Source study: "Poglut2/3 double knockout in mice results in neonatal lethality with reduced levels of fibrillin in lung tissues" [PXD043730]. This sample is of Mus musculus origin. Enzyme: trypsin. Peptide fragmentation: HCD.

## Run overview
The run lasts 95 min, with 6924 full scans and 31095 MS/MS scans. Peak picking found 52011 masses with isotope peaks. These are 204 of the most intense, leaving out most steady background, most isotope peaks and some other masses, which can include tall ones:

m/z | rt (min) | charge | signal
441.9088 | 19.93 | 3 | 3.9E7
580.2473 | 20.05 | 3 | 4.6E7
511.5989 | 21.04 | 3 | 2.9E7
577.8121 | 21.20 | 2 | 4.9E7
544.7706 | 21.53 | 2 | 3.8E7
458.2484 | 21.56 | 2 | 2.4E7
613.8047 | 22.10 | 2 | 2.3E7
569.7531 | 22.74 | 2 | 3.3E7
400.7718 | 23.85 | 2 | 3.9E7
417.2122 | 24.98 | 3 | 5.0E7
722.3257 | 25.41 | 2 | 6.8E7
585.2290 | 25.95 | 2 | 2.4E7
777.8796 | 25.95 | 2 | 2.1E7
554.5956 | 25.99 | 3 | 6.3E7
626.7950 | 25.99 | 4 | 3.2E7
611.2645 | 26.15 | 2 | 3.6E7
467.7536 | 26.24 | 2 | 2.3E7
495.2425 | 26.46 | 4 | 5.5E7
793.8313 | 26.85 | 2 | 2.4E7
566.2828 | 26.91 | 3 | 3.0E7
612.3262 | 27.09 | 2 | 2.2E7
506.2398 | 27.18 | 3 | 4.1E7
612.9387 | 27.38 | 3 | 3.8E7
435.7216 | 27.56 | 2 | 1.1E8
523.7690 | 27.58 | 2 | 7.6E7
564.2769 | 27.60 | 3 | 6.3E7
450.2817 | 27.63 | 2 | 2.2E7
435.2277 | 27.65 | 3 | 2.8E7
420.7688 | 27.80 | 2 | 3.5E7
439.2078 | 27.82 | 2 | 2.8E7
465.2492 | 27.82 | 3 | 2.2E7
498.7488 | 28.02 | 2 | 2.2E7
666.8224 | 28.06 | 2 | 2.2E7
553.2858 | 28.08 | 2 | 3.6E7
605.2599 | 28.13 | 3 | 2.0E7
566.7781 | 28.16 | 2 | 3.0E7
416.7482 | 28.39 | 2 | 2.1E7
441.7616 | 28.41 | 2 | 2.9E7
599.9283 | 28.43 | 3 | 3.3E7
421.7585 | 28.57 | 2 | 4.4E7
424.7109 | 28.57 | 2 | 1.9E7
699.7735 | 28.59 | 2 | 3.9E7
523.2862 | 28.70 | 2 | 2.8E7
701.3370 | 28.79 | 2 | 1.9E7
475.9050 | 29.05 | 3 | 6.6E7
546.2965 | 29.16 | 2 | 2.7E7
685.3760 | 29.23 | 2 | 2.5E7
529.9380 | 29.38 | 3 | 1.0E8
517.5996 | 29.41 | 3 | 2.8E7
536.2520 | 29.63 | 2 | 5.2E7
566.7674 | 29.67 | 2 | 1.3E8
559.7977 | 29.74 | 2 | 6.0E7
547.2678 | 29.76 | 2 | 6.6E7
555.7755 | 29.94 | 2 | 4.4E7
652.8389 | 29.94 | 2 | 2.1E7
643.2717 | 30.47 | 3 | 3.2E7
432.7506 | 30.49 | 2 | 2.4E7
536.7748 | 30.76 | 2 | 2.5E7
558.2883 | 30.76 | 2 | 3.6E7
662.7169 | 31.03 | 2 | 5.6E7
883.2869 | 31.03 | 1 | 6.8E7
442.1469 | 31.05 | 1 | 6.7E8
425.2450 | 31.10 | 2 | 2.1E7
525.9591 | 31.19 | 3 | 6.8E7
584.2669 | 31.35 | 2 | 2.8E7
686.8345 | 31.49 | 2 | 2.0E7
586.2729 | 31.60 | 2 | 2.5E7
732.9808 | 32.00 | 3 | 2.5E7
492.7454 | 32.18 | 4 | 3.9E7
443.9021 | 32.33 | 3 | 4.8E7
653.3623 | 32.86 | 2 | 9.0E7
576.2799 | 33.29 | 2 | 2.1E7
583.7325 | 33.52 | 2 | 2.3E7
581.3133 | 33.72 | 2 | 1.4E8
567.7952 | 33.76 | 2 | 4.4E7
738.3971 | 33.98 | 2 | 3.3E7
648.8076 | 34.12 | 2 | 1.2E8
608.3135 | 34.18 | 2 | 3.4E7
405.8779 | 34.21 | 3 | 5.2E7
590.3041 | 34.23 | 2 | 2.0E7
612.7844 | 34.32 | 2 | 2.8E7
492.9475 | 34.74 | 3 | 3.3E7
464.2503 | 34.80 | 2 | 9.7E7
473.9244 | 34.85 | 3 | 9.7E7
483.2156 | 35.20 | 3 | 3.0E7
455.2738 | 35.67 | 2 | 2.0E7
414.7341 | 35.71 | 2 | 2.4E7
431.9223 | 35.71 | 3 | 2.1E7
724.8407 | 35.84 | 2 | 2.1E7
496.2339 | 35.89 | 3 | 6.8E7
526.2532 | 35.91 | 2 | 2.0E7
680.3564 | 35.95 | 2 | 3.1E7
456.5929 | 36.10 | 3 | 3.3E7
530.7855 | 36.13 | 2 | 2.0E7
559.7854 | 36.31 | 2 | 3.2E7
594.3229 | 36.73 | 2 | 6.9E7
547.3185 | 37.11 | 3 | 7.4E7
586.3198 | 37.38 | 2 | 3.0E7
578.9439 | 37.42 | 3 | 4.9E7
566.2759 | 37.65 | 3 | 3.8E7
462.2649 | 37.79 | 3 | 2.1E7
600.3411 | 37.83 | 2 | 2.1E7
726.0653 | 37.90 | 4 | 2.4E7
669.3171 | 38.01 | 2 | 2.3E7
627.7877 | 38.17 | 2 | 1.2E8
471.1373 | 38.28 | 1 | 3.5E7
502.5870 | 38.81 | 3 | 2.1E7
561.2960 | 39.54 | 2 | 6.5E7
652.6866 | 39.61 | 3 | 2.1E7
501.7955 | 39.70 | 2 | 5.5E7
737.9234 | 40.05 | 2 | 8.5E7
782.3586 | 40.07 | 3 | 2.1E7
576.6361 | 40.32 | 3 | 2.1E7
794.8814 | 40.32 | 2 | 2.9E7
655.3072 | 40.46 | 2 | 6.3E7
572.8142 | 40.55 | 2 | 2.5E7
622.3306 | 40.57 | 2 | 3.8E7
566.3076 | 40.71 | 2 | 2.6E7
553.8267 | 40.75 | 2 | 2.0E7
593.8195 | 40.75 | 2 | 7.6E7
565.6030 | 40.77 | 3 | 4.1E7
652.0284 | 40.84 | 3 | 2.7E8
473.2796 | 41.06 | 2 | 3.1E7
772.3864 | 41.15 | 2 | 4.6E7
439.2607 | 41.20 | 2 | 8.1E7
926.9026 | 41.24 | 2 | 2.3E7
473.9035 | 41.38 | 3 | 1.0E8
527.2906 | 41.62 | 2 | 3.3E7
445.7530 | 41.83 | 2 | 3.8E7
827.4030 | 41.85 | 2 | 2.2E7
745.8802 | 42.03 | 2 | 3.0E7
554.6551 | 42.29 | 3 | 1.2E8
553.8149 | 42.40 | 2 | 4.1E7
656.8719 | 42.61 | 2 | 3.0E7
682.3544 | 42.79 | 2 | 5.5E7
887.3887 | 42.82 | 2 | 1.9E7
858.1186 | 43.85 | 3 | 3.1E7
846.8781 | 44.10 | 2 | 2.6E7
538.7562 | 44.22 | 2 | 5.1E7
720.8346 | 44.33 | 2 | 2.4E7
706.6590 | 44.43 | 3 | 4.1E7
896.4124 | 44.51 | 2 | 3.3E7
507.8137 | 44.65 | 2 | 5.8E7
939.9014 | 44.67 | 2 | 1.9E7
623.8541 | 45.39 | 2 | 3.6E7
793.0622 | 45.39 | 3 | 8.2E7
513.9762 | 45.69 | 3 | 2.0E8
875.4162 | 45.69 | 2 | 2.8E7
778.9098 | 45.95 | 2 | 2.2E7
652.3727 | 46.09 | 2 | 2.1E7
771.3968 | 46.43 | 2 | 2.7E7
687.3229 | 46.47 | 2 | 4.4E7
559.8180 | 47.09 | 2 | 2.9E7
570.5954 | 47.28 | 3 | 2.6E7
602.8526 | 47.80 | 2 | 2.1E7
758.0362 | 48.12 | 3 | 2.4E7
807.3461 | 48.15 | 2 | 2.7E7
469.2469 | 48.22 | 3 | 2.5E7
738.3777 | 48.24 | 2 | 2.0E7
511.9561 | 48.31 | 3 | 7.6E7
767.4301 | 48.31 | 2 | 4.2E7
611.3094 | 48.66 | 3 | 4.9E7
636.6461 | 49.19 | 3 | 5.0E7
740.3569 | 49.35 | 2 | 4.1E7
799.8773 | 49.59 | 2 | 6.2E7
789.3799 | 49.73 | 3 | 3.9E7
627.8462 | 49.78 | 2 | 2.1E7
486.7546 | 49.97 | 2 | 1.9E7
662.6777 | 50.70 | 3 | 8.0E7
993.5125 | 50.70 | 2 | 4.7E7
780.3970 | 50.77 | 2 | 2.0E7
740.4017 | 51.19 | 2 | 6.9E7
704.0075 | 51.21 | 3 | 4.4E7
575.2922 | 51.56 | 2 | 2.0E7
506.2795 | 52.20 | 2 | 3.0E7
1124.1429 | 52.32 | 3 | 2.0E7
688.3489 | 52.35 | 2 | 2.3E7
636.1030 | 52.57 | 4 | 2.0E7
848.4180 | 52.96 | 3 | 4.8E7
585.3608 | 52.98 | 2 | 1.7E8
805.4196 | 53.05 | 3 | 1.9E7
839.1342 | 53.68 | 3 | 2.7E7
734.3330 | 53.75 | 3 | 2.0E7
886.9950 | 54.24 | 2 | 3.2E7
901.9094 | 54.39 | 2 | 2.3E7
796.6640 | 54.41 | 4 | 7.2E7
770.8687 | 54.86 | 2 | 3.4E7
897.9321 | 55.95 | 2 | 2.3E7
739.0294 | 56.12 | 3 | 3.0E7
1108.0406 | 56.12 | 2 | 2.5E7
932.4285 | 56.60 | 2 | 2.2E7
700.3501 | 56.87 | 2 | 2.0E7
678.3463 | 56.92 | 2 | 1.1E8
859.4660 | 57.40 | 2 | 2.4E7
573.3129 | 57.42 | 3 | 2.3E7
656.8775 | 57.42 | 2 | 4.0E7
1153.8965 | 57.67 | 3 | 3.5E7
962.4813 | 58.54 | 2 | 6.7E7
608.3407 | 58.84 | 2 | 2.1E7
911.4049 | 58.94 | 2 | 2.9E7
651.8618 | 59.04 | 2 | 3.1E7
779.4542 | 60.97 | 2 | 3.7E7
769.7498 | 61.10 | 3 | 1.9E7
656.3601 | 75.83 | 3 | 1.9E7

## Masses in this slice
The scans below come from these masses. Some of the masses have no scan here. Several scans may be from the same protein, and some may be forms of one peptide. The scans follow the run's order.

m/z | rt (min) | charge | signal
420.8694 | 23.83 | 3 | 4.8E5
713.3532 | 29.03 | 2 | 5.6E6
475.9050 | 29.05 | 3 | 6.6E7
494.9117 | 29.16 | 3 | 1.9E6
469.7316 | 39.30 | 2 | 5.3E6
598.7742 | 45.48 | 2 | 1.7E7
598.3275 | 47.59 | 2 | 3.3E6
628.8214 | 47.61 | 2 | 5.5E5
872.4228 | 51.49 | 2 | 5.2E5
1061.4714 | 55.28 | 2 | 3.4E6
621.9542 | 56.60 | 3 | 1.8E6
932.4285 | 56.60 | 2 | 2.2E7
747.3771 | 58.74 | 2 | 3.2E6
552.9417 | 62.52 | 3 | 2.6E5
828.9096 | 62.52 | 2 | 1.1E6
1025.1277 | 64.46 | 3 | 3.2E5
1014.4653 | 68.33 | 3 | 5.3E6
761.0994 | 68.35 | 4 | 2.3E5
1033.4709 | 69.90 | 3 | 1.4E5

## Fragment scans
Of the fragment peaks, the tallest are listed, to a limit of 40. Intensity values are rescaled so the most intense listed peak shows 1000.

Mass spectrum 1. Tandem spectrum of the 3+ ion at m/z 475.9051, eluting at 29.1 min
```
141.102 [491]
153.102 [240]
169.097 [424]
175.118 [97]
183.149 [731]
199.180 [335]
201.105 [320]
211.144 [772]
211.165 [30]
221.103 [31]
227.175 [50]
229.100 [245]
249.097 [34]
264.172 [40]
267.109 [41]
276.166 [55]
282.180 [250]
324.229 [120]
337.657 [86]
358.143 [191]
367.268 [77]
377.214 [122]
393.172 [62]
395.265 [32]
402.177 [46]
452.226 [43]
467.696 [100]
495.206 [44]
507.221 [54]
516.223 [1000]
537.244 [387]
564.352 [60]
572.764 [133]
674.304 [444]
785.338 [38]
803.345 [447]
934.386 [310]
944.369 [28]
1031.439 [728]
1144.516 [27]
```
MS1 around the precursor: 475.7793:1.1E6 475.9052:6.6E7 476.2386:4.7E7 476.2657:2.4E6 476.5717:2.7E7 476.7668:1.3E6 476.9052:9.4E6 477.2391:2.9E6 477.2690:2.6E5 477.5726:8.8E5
Rank 1: APLIPMEHC[+57.0215]TTR
Conf.: high
Fragment annotation: a_2 = 141.102, b_2 = 169.097, y_1 = 175.118, internal-PL-28 = 183.149, internal-LI-28 = 199.180, internal-PM-28 = 201.105, internal-PL = 211.144, internal-LI = 227.175, internal-PM = 229.100, internal-EH-18 = 249.097, b_3-18 = 264.172, internal-EH = 267.109, y_2 = 276.166, b_3 = 282.180, internal-PLI = 324.229, y_5(2+) = 337.657, internal-PME = 358.143, a_4 = 367.268, y_3 = 377.214, y_6-18(2+) = 393.172, b_4 = 395.265, y_6(2+) = 402.177, y_11(3+) = 452.226, y_7(2+) = 467.696, y_8-18(2+) = 507.221, y_8(2+) = 516.223, y_4 = 537.244, y_9(2+) = 572.764, y_5 = 674.304, y_6-18 = 785.338, y_6 = 803.345, y_7 = 934.386, y_8 = 1031.439, y_9 = 1144.516

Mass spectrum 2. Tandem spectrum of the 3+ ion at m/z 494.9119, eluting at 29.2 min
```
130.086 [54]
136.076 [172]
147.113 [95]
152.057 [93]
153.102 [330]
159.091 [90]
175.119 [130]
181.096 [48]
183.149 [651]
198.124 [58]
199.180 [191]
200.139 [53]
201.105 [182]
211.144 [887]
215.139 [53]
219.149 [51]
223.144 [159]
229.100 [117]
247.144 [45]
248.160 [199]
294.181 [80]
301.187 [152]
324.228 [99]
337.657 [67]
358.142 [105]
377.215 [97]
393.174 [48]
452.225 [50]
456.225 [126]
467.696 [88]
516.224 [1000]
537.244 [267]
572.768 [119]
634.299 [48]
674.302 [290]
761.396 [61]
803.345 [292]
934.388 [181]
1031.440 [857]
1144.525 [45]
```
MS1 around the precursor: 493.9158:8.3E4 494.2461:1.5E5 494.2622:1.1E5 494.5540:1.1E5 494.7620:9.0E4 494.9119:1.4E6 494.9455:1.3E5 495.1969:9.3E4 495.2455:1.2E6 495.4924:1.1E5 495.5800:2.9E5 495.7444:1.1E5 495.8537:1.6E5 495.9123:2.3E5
Against scan 1, the neutral mass is about 57.02 Da heavier. The peaks in common include that scan's y_6, y_7, y_7(2+), y_8, y_8(2+), y_9, y_9(2+) and y_11(3+).
Rank 1: [+57.0215]-APLIPMEHC[+57.0215]TTR
Conf.: medium
Fragment annotation: y_1 = 175.119, internal-PL-28 = 183.149, a_2 = 198.124, internal-PM-28 = 201.105, internal-PL = 211.144, internal-PM = 229.100, internal-PLI = 324.228, y_5(2+) = 337.657, internal-PME = 358.142, y_3 = 377.215, y_6-18(2+) = 393.174, y_11(3+) = 452.225, y_7(2+) = 467.696, y_8(2+) = 516.224, y_4 = 537.244, y_9(2+) = 572.768, y_5 = 674.302, y_6 = 803.345, y_7 = 934.388, y_8 = 1031.440, y_9 = 1144.525

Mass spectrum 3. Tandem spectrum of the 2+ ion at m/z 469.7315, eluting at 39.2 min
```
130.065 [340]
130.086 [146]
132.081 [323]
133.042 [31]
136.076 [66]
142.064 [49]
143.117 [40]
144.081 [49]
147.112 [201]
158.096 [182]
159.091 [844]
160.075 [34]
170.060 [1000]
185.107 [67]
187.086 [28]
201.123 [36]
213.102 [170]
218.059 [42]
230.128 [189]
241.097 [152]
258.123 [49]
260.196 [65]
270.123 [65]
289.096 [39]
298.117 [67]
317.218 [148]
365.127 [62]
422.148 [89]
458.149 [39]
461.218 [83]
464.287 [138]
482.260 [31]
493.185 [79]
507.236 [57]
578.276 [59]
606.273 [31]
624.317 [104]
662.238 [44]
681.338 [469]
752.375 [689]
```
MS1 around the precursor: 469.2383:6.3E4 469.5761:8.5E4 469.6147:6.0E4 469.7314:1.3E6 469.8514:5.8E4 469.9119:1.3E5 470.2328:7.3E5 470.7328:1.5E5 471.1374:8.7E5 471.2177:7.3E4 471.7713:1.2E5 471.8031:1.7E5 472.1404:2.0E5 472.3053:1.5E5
Rank 1: WAGC[+57.0215]FGIK
Conf.: high
Fragment annotation: y_1-17 = 130.086, immonium C(cam) = 133.042, y_1 = 147.112, immonium W = 159.091, internal-GC[+57.0215] = 218.059, a_2 = 230.128, b_2 = 258.123, y_2 = 260.196, internal-AGC[+57.0215] = 289.096, y_3 = 317.218, internal-GC[+57.0215]F = 365.127, internal-GC[+57.0215]FG = 422.148, parent-17(2+) = 461.218, y_4 = 464.287, y_5 = 624.317, y_6 = 681.338, y_7 = 752.375

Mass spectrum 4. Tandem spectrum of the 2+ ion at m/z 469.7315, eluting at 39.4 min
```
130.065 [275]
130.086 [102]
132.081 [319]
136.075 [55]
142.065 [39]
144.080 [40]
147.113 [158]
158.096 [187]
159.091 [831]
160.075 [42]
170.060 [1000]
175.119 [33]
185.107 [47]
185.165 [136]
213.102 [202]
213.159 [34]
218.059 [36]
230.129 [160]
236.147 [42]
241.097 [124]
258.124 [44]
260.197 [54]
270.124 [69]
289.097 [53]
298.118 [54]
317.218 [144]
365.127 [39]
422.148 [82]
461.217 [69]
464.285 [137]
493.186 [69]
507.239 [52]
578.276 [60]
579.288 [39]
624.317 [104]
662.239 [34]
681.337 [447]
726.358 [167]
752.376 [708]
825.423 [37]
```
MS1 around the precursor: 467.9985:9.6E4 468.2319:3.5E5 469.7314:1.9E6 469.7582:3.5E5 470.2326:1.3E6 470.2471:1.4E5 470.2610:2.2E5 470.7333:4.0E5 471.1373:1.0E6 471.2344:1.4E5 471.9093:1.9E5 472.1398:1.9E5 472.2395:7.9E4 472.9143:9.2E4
The same precursor as scan 3 and at about the same time. Recurring here: scan 3's b_2, y_1, y_2, y_3, y_4, y_5, y_6 and y_7.
Rank 1: WAGC[+57.0215]FGIK
Conf.: high
Fragment annotation: y_1-17 = 130.086, y_1 = 147.113, immonium W = 159.091, internal-GC[+57.0215] = 218.059, a_2 = 230.129, b_2 = 258.124, y_2 = 260.197, internal-AGC[+57.0215] = 289.097, y_3 = 317.218, internal-GC[+57.0215]F = 365.127, internal-GC[+57.0215]FG = 422.148, parent-17(2+) = 461.217, y_4 = 464.285, y_5 = 624.317, y_6 = 681.337, y_7 = 752.376

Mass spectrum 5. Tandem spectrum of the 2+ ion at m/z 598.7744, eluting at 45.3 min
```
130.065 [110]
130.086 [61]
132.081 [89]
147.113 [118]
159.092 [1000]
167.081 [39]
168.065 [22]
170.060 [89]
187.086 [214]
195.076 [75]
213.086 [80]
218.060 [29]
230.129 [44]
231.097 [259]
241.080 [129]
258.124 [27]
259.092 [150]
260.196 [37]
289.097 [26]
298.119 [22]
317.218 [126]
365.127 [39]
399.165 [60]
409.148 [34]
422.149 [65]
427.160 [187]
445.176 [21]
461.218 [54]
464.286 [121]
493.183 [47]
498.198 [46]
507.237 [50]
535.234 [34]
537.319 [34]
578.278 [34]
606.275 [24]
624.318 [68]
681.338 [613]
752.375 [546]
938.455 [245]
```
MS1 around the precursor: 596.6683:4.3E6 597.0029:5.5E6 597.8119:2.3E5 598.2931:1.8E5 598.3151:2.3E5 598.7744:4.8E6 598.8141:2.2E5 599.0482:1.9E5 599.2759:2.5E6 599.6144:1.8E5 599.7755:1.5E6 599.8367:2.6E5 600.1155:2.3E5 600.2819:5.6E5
Against scan 3, the neutral mass is about 258.09 Da heavier. The peaks in common include that scan's y_1, y_2, y_3, y_4, y_5, y_6 and y_7.
Rank 1: EEWAGC[+57.0215]FGIK
Conf.: high
Fragment annotation: y_1-17 = 130.086, y_1 = 147.113, immonium W = 159.092, internal-GC[+57.0215] = 218.060, internal-WA-28 = 230.129, a_2 = 231.097, b_2-18 = 241.080, internal-WA = 258.124, b_2 = 259.092, y_2 = 260.196, internal-AGC[+57.0215] = 289.097, y_3 = 317.218, internal-GC[+57.0215]F = 365.127, internal-GC[+57.0215]FG = 422.149, b_3-18 = 427.160, b_3 = 445.176, y_8-17(2+) = 461.218, y_4 = 464.286, b_4-18 = 498.198, y_5 = 624.318, y_6 = 681.338, y_7 = 752.375, y_8 = 938.455

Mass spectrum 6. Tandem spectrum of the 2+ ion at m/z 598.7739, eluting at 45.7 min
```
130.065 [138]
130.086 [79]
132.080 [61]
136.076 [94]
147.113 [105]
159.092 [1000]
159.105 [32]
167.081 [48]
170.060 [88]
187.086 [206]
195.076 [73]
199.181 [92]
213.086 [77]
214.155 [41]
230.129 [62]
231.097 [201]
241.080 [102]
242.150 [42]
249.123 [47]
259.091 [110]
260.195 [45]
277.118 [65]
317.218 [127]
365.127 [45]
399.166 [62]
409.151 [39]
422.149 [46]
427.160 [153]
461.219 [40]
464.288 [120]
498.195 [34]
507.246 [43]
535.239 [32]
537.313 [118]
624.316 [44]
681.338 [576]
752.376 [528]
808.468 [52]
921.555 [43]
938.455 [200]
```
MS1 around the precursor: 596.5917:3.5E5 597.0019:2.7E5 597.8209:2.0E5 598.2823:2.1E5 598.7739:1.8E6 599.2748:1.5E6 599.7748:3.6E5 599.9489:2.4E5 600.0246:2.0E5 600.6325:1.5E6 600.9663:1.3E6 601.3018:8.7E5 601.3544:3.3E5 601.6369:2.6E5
Same precursor as scan 5 and at about the same time. Shared peaks include that scan's y_1, y_2, y_3, y_4, y_5, y_6, y_7 and y_8.
Rank 1: EEWAGC[+57.0215]FGIK
Conf.: high
Fragment annotation: y_1-17 = 130.086, y_1 = 147.113, immonium W = 159.092, a_2 = 231.097, b_2-18 = 241.080, b_2 = 259.091, y_2 = 260.195, y_3 = 317.218, internal-GC[+57.0215]F = 365.127, internal-GC[+57.0215]FG = 422.149, b_3-18 = 427.160, y_8-17(2+) = 461.219, y_4 = 464.288, b_4-18 = 498.195, y_5 = 624.316, y_6 = 681.338, y_7 = 752.376, y_8 = 938.455

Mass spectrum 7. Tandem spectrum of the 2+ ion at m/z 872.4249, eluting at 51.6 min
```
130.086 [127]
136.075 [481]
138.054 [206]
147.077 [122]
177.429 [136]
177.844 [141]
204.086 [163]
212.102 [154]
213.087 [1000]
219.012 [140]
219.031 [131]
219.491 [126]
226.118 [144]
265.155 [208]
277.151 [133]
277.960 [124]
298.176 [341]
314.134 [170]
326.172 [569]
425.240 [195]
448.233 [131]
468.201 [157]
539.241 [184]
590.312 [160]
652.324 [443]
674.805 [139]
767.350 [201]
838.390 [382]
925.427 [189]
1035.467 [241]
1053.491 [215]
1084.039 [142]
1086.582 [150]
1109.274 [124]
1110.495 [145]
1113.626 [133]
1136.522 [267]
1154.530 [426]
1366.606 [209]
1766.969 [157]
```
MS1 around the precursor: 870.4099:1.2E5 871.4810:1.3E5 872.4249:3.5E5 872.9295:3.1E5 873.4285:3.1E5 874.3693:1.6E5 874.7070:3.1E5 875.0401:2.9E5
Rank 1: GIHC[+57.0215]AIDASQTPDIVF
Conf.: high
Fragment annotation: y_2 = 265.155, internal-TPD = 314.134, internal-PDI = 326.172, internal-PDIV = 425.240, b_4 = 468.201, b_5 = 539.241, y_5 = 590.312, b_6 = 652.324, b_13-18(2+) = 674.805, b_7 = 767.350, b_8 = 838.390, b_9 = 925.427, b_10-18 = 1035.467, b_10 = 1053.491, b_11-18 = 1136.522, b_11 = 1154.530, b_13 = 1366.606

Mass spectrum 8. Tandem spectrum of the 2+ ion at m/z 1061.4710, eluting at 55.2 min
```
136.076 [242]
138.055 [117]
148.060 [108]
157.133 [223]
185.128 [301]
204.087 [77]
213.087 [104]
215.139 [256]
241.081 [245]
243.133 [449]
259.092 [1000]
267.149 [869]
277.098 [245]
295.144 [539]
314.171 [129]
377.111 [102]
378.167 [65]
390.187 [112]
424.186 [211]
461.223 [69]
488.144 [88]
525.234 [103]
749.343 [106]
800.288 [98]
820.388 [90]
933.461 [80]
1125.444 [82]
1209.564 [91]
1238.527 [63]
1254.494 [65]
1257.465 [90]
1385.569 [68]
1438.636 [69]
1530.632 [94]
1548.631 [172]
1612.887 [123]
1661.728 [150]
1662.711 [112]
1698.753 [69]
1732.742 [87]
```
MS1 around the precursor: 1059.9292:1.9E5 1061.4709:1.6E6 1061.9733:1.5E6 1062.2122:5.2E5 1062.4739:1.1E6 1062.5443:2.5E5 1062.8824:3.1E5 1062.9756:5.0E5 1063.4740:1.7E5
Rank 1: FFETC[+57.0215]DLDNDKYIALEE
Conf.: high
Fragment annotation: immonium Y = 136.076, y_1 = 148.060, internal-IA-28 = 157.133, internal-IA = 185.128, internal-LE-28 = 215.139, internal-LE = 243.133, y_2-18 = 259.092, a_2 = 267.149, b_2 = 295.144, internal-ALE = 314.171, internal-TC[+57.0215]D = 377.111, internal-FET = 378.167, y_3 = 390.187, b_3 = 424.186, y_4 = 461.223, b_4 = 525.234, b_6 = 800.288, y_10 = 1209.564, b_10 = 1257.465, b_11 = 1385.569, b_12-18 = 1530.632, b_12 = 1548.631, b_13 = 1661.728, y_14 = 1698.753, b_14 = 1732.742

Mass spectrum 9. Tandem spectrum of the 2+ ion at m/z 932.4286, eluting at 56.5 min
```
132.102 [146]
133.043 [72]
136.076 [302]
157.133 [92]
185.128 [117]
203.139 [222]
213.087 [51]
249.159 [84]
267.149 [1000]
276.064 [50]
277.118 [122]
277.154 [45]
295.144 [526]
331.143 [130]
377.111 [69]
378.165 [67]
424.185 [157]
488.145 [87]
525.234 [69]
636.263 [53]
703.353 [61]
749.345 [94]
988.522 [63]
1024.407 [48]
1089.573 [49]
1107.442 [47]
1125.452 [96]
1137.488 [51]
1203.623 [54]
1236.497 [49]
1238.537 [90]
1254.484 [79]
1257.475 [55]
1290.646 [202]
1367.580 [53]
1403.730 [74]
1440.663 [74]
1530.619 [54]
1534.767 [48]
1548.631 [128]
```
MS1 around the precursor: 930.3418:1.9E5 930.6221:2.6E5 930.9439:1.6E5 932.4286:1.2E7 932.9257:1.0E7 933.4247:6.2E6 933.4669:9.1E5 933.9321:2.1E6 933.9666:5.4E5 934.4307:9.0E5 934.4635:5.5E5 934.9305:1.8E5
Relative to scan 8, the neutral mass is about 258.08 Da lighter. The peaks in common include scan 8's b_2, b_3, b_4, b_10 and b_12. Shifted by that mass: scan 8's y_3 to 132.102 (y_1 here), y_4 to 203.139 (y_2 here), y_14 to 1440.663 (y_12 here).
Rank 1: FFETC[+57.0215]DLDNDKYIAL
Conf.: high
Fragment annotation: y_1 = 132.102, immonium C(cam) = 133.043, immonium Y = 136.076, y_2-18 = 185.128, y_2 = 203.139, internal-YI-28 = 249.159, a_2 = 267.149, internal-C[+57.0215]D = 276.064, internal-FE = 277.118, internal-YI = 277.154, b_2 = 295.144, internal-TC[+57.0215]D = 377.111, internal-FET = 378.165, b_3 = 424.185, b_4 = 525.234, b_10 = 1257.475, y_12 = 1440.663, b_12-18 = 1530.619, b_12 = 1548.631

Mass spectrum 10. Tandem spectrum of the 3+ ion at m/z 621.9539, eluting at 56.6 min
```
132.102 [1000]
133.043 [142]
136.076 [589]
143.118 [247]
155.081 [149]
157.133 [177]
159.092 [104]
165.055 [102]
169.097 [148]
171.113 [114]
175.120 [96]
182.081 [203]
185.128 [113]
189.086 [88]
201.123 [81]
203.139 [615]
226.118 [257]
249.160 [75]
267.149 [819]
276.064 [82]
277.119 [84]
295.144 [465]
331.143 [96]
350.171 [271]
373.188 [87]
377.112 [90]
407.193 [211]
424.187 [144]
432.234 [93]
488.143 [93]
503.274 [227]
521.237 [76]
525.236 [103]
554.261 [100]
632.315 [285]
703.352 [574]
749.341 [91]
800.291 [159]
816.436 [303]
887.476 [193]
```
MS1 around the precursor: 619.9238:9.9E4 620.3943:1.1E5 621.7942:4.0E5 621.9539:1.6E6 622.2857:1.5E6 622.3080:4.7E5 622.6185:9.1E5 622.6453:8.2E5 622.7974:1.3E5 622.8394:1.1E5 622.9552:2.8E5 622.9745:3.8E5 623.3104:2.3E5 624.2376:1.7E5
Same neutral mass as scan 9, at another charge and at about the same time. Recurring here: that scan's b_2, b_3, b_4, y_1 and y_2.
Rank 1: FFETC[+57.0215]DLDNDKYIAL
Conf.: fairly high
Fragment annotation: y_1 = 132.102, immonium C(cam) = 133.043, immonium Y = 136.076, y_2-18 = 185.128, y_2 = 203.139, a_2 = 267.149, internal-C[+57.0215]D = 276.064, internal-FE = 277.119, b_2 = 295.144, internal-TC[+57.0215]D = 377.112, internal-DKY = 407.193, b_3 = 424.187, internal-NDKY = 521.237, b_4 = 525.236, b_6 = 800.291

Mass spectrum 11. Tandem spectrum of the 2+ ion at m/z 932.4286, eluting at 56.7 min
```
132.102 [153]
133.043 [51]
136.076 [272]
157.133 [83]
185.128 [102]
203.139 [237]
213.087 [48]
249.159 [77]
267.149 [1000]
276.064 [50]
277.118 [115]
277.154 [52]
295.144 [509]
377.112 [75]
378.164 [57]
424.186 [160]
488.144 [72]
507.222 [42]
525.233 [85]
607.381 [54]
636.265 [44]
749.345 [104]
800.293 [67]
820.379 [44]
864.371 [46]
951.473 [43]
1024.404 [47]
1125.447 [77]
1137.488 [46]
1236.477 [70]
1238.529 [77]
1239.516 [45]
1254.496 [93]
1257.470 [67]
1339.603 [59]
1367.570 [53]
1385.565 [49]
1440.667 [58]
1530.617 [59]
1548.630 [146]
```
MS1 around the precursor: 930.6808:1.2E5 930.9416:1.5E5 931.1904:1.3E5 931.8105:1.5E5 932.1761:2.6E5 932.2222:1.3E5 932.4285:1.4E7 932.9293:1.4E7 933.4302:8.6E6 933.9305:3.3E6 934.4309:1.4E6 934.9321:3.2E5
Same precursor as scan 9 and at about the same time. Shared peaks include that scan's b_2, b_3, b_4, b_10, b_12, y_1, y_2 and y_12.
Rank 1: FFETC[+57.0215]DLDNDKYIAL
Conf.: high
Fragment annotation: y_1 = 132.102, immonium C(cam) = 133.043, immonium Y = 136.076, y_2-18 = 185.128, y_2 = 203.139, internal-YI-28 = 249.159, a_2 = 267.149, internal-C[+57.0215]D = 276.064, internal-FE = 277.118, internal-YI = 277.154, b_2 = 295.144, internal-TC[+57.0215]D = 377.112, internal-FET = 378.164, b_3 = 424.186, b_4-18 = 507.222, b_4 = 525.233, y_5 = 607.381, b_6 = 800.293, y_8 = 951.473, b_10 = 1257.470, b_11 = 1385.565, y_12 = 1440.667, b_12-18 = 1530.617, b_12 = 1548.630

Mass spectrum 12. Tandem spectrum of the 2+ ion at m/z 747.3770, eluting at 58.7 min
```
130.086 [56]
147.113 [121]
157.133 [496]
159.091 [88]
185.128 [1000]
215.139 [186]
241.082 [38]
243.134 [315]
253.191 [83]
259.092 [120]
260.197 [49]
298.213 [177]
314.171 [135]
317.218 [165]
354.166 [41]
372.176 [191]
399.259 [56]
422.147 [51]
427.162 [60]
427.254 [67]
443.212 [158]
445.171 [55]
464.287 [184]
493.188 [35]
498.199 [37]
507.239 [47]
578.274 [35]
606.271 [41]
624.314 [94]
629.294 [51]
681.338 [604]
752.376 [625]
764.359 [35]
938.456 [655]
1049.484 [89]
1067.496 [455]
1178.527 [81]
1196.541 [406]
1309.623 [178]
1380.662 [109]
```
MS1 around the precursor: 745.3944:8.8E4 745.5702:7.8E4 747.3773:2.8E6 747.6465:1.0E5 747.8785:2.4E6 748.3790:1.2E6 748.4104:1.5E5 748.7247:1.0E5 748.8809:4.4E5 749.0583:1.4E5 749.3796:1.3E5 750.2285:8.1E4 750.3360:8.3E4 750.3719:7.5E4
Compared with scan 5, the neutral mass is about 297.21 Da heavier. Recurring here: that scan's y_1, y_2, y_3, y_4, y_5, y_6, y_7 and y_8.
Rank 1: IALEEWAGC[+57.0215]FGIK
Conf.: high
Fragment annotation: y_1-17 = 130.086, y_1 = 147.113, a_2 = 157.133, immonium W = 159.091, b_2 = 185.128, internal-LE-28 = 215.139, internal-EE-18 = 241.082, internal-LE = 243.134, internal-EE = 259.092, y_2 = 260.197, b_3 = 298.213, internal-ALE = 314.171, y_3 = 317.218, internal-LEE-18 = 354.166, internal-LEE = 372.176, a_4 = 399.259, internal-GC[+57.0215]FG = 422.147, internal-EEW-18 = 427.162, b_4 = 427.254, internal-ALEE = 443.212, internal-EEW = 445.171, y_4 = 464.287, y_5 = 624.314, y_6 = 681.338, y_7 = 752.376, y_8 = 938.456, y_9-18 = 1049.484, y_9 = 1067.496, y_10-18 = 1178.527, y_10 = 1196.541, y_11 = 1309.623, y_12 = 1380.662

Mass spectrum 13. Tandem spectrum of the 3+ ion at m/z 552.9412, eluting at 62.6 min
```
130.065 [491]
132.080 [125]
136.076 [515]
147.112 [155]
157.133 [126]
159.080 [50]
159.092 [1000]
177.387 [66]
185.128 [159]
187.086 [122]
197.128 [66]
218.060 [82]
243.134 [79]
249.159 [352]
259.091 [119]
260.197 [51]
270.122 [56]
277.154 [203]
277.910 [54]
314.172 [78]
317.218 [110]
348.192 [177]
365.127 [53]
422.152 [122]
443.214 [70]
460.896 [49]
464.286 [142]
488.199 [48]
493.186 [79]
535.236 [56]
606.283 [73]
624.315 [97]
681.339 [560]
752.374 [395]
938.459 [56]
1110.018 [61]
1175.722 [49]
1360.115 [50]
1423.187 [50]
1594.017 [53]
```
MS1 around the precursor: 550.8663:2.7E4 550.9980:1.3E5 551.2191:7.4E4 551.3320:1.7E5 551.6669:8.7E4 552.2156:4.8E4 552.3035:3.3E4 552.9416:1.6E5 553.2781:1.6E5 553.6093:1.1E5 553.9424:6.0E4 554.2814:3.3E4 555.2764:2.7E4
Relative to scan 12, this peptide measures about 163.06 Da heavier. The peaks in common include that scan's y_1, y_2, y_3, y_4, y_5, y_6, y_7 and y_8. Moved by the same mass: that scan's b_2 to 348.192 (b_3 here).
Rank 1: YIALEEWAGC[+57.0215]FGIK
Conf.: high
Fragment annotation: immonium Y = 136.076, y_1 = 147.112, internal-IA-28 = 157.133, immonium W = 159.092, internal-IA = 185.128, internal-GC[+57.0215] = 218.060, internal-LE = 243.134, a_2 = 249.159, internal-EE = 259.091, y_2 = 260.197, b_2 = 277.154, internal-ALE = 314.172, y_3 = 317.218, b_3 = 348.192, internal-GC[+57.0215]F = 365.127, internal-GC[+57.0215]FG = 422.152, internal-ALEE = 443.214, y_4 = 464.286, y_5 = 624.315, y_6 = 681.339, y_7 = 752.374, y_8 = 938.459

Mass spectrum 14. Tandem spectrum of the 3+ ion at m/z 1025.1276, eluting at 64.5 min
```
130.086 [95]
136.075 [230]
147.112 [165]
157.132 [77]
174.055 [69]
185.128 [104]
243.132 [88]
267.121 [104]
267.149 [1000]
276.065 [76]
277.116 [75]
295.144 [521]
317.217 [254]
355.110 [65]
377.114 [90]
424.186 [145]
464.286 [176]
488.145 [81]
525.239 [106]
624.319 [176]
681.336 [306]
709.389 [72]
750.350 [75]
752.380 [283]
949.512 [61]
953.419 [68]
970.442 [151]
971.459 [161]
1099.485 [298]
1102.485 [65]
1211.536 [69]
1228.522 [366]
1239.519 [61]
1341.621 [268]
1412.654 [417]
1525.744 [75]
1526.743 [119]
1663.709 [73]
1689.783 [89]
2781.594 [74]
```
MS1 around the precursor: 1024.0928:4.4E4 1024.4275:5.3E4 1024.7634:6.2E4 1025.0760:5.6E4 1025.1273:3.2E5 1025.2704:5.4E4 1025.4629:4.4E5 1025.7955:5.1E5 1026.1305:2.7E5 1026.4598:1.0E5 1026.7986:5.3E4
Relative to scan 8, the neutral mass is about 951.43 Da heavier. Recurring here: scan 8's b_2, b_3 and b_4. Shifted by that mass: that scan's y_1 to 1099.485 (y_9 here), y_3 to 1341.621 (y_11 here), y_4 to 1412.654 (y_12 here).
Rank 1: FFETC[+57.0215]DLDNDKYIALEEW[+31.9898]AGC[+57.0215]FGIK
Conf.: fairly high
Fragment annotation: y_1-17 = 130.086, immonium Y = 136.075, y_1 = 147.112, internal-IA-28 = 157.132, internal-IA = 185.128, internal-LE = 243.132, a_2 = 267.149, internal-C[+57.0215]D = 276.065, internal-FE = 277.116, b_2 = 295.144, y_3 = 317.217, internal-TC[+57.0215]D = 377.114, b_3 = 424.186, y_4 = 464.286, b_4 = 525.239, y_5 = 624.319, y_6 = 681.336, y_7 = 752.380, y_8-17 = 953.419, y_8 = 970.442, y_9 = 1099.485, y_10 = 1228.522, y_11 = 1341.621, y_12 = 1412.654, y_13 = 1525.744, y_13+i = 1526.743

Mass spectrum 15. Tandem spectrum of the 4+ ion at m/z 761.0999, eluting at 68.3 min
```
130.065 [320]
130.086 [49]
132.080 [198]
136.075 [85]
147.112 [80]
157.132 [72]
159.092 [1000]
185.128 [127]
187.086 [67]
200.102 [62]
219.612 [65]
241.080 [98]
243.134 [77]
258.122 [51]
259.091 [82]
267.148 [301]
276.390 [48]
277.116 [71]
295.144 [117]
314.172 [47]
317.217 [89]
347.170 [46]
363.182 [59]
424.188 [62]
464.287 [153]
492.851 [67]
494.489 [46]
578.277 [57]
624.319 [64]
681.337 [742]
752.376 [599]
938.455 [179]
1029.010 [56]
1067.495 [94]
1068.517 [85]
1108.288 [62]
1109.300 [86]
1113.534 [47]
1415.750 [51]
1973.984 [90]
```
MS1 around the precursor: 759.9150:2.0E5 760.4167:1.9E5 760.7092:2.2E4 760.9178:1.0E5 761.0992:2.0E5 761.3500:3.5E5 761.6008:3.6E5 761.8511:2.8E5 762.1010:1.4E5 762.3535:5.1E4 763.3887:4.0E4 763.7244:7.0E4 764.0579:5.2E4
Against scan 14, the neutral mass is about 31.99 Da lighter. Shared peaks include that scan's b_2, b_3, y_1, y_3, y_4, y_5, y_6 and y_7. Moved by the same mass: scan 14's y_8 to 938.455, y_9 to 1067.495.
Rank 1: FFETC[+57.0215]DLDNDKYIALEEWAGC[+57.0215]FGIK
Conf.: fairly high
Fragment annotation: y_1-17 = 130.086, immonium Y = 136.075, y_1 = 147.112, internal-IA-28 = 157.132, immonium W = 159.092, internal-IA = 185.128, internal-EE-18 = 241.080, internal-LE = 243.134, internal-WA = 258.122, internal-EE = 259.091, a_2 = 267.148, internal-FE = 277.116, b_2 = 295.144, internal-ALE = 314.172, y_3 = 317.217, b_3 = 424.188, y_4 = 464.287, y_5 = 624.319, y_6 = 681.337, y_7 = 752.376, y_8 = 938.455, y_9 = 1067.495

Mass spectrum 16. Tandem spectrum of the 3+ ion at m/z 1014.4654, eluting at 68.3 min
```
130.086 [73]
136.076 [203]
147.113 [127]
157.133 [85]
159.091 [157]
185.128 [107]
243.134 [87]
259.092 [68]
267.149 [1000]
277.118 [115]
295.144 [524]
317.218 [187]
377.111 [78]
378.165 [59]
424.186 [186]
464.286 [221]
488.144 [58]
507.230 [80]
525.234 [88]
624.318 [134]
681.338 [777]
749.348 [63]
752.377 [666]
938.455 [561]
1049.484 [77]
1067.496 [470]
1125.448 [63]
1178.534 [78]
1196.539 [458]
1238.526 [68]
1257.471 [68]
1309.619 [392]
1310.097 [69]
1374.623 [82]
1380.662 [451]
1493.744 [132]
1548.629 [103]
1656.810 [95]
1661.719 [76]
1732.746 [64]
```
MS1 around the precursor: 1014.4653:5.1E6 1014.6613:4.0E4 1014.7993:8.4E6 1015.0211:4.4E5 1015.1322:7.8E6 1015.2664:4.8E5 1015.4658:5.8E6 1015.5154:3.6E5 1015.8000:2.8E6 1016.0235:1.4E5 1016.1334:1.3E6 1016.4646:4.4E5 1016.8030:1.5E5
Same neutral mass as scan 15, at another charge and at about the same time. Recurring here: scan 15's y_1, y_3, y_4, y_5, y_6, y_7, y_8 and y_9.
Rank 1: FFETC[+57.0215]DLDNDKYIALEEWAGC[+57.0215]FGIK
Conf.: high
Fragment annotation: y_1-17 = 130.086, immonium Y = 136.076, y_1 = 147.113, internal-IA-28 = 157.133, immonium W = 159.091, internal-IA = 185.128, internal-LE = 243.134, internal-EE = 259.092, a_2 = 267.149, internal-FE = 277.118, b_2 = 295.144, y_3 = 317.218, internal-TC[+57.0215]D = 377.111, internal-FET = 378.165, b_3 = 424.186, y_4 = 464.286, b_4 = 525.234, y_5 = 624.318, y_6 = 681.338, y_7 = 752.377, y_8 = 938.455, y_9-18 = 1049.484, y_9 = 1067.496, y_10-18 = 1178.534, y_10 = 1196.539, b_10 = 1257.471, y_11 = 1309.619, y_12 = 1380.662, y_13 = 1493.744, b_12 = 1548.629, y_14 = 1656.810, b_13 = 1661.719, b_14 = 1732.746

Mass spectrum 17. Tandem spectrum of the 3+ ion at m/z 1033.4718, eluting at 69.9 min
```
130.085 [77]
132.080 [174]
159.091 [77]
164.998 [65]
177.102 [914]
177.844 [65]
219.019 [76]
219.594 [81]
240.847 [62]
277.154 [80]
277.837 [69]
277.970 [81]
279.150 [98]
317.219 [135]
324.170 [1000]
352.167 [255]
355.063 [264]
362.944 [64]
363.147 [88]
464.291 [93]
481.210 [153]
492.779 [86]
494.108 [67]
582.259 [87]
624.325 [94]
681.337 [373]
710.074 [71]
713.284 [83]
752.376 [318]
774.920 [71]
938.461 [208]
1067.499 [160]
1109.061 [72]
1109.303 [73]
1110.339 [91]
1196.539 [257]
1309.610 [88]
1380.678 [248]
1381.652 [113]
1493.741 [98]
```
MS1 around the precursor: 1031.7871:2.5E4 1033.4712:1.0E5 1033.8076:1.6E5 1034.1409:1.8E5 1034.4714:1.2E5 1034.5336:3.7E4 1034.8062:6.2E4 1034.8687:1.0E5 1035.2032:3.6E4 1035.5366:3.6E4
Relative to scan 16, the neutral mass is about 57.02 Da heavier. Recurring here: that scan's y_6, y_7, y_8, y_9, y_10, y_11, y_12 and y_13. Shifted by that mass: scan 16's b_2 to 352.167, b_3 to 481.210, b_4 to 582.259.
Rank 1: [+57.0215]-FFETC[+57.0215]DLDNDKYIALEEWAGC[+57.0215]FGIK
Conf.: medium
Fragment annotation: y_1-17 = 130.085, immonium W = 159.091, a_1 = 177.102, internal-YI = 277.154, y_3 = 317.219, a_2 = 324.170, b_2 = 352.167, y_4 = 464.291, b_3 = 481.210, b_4 = 582.259, y_5 = 624.325, y_6 = 681.337, b_11-17(2+) = 713.284, y_7 = 752.376, y_8 = 938.461, y_9 = 1067.499, y_10 = 1196.539, y_11 = 1309.610, y_12 = 1380.678, y_13 = 1493.741

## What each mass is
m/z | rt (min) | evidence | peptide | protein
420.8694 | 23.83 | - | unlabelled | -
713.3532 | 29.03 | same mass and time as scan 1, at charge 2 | APLIPMEHC[+57.0215]TTR | Sparc
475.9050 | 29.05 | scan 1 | APLIPMEHC[+57.0215]TTR | Sparc
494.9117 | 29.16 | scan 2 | [+57.0215]-APLIPMEHC[+57.0215]TTR (uncertain) | Sparc, if the peptide is right
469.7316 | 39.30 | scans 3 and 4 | WAGC[+57.0215]FGIK | Sparc
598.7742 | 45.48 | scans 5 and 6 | EEWAGC[+57.0215]FGIK | Sparc
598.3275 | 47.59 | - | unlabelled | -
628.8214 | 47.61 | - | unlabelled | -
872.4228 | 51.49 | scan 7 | GIHC[+57.0215]AIDASQTPDIVF | Ak2
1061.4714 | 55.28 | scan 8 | FFETC[+57.0215]DLDNDKYIALEE | Sparc
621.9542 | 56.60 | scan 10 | FFETC[+57.0215]DLDNDKYIAL | Sparc
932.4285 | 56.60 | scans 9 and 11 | FFETC[+57.0215]DLDNDKYIAL | Sparc
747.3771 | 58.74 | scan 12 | IALEEWAGC[+57.0215]FGIK | Sparc
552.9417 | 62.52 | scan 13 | YIALEEWAGC[+57.0215]FGIK | Sparc
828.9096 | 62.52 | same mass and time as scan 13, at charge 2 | YIALEEWAGC[+57.0215]FGIK | Sparc
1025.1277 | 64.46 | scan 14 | FFETC[+57.0215]DLDNDKYIALEEW[+31.9898]AGC[+57.0215]FGIK | Sparc
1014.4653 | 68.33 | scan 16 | FFETC[+57.0215]DLDNDKYIALEEWAGC[+57.0215]FGIK | Sparc
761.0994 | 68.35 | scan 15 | FFETC[+57.0215]DLDNDKYIALEEWAGC[+57.0215]FGIK | Sparc
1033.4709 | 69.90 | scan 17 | [+57.0215]-FFETC[+57.0215]DLDNDKYIALEEWAGC[+57.0215]FGIK (uncertain) | Sparc, if the peptide is right

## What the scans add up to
- Scans 1, 3, 4, 5, 6, 8, 9, 10, 11, 12, 13, 14, 15 and 16: 8 peptides of SPARC (Sparc, P07214). These scans cover residues 256-292 of its 302 residues. Scans 2 and 17 may belong here too.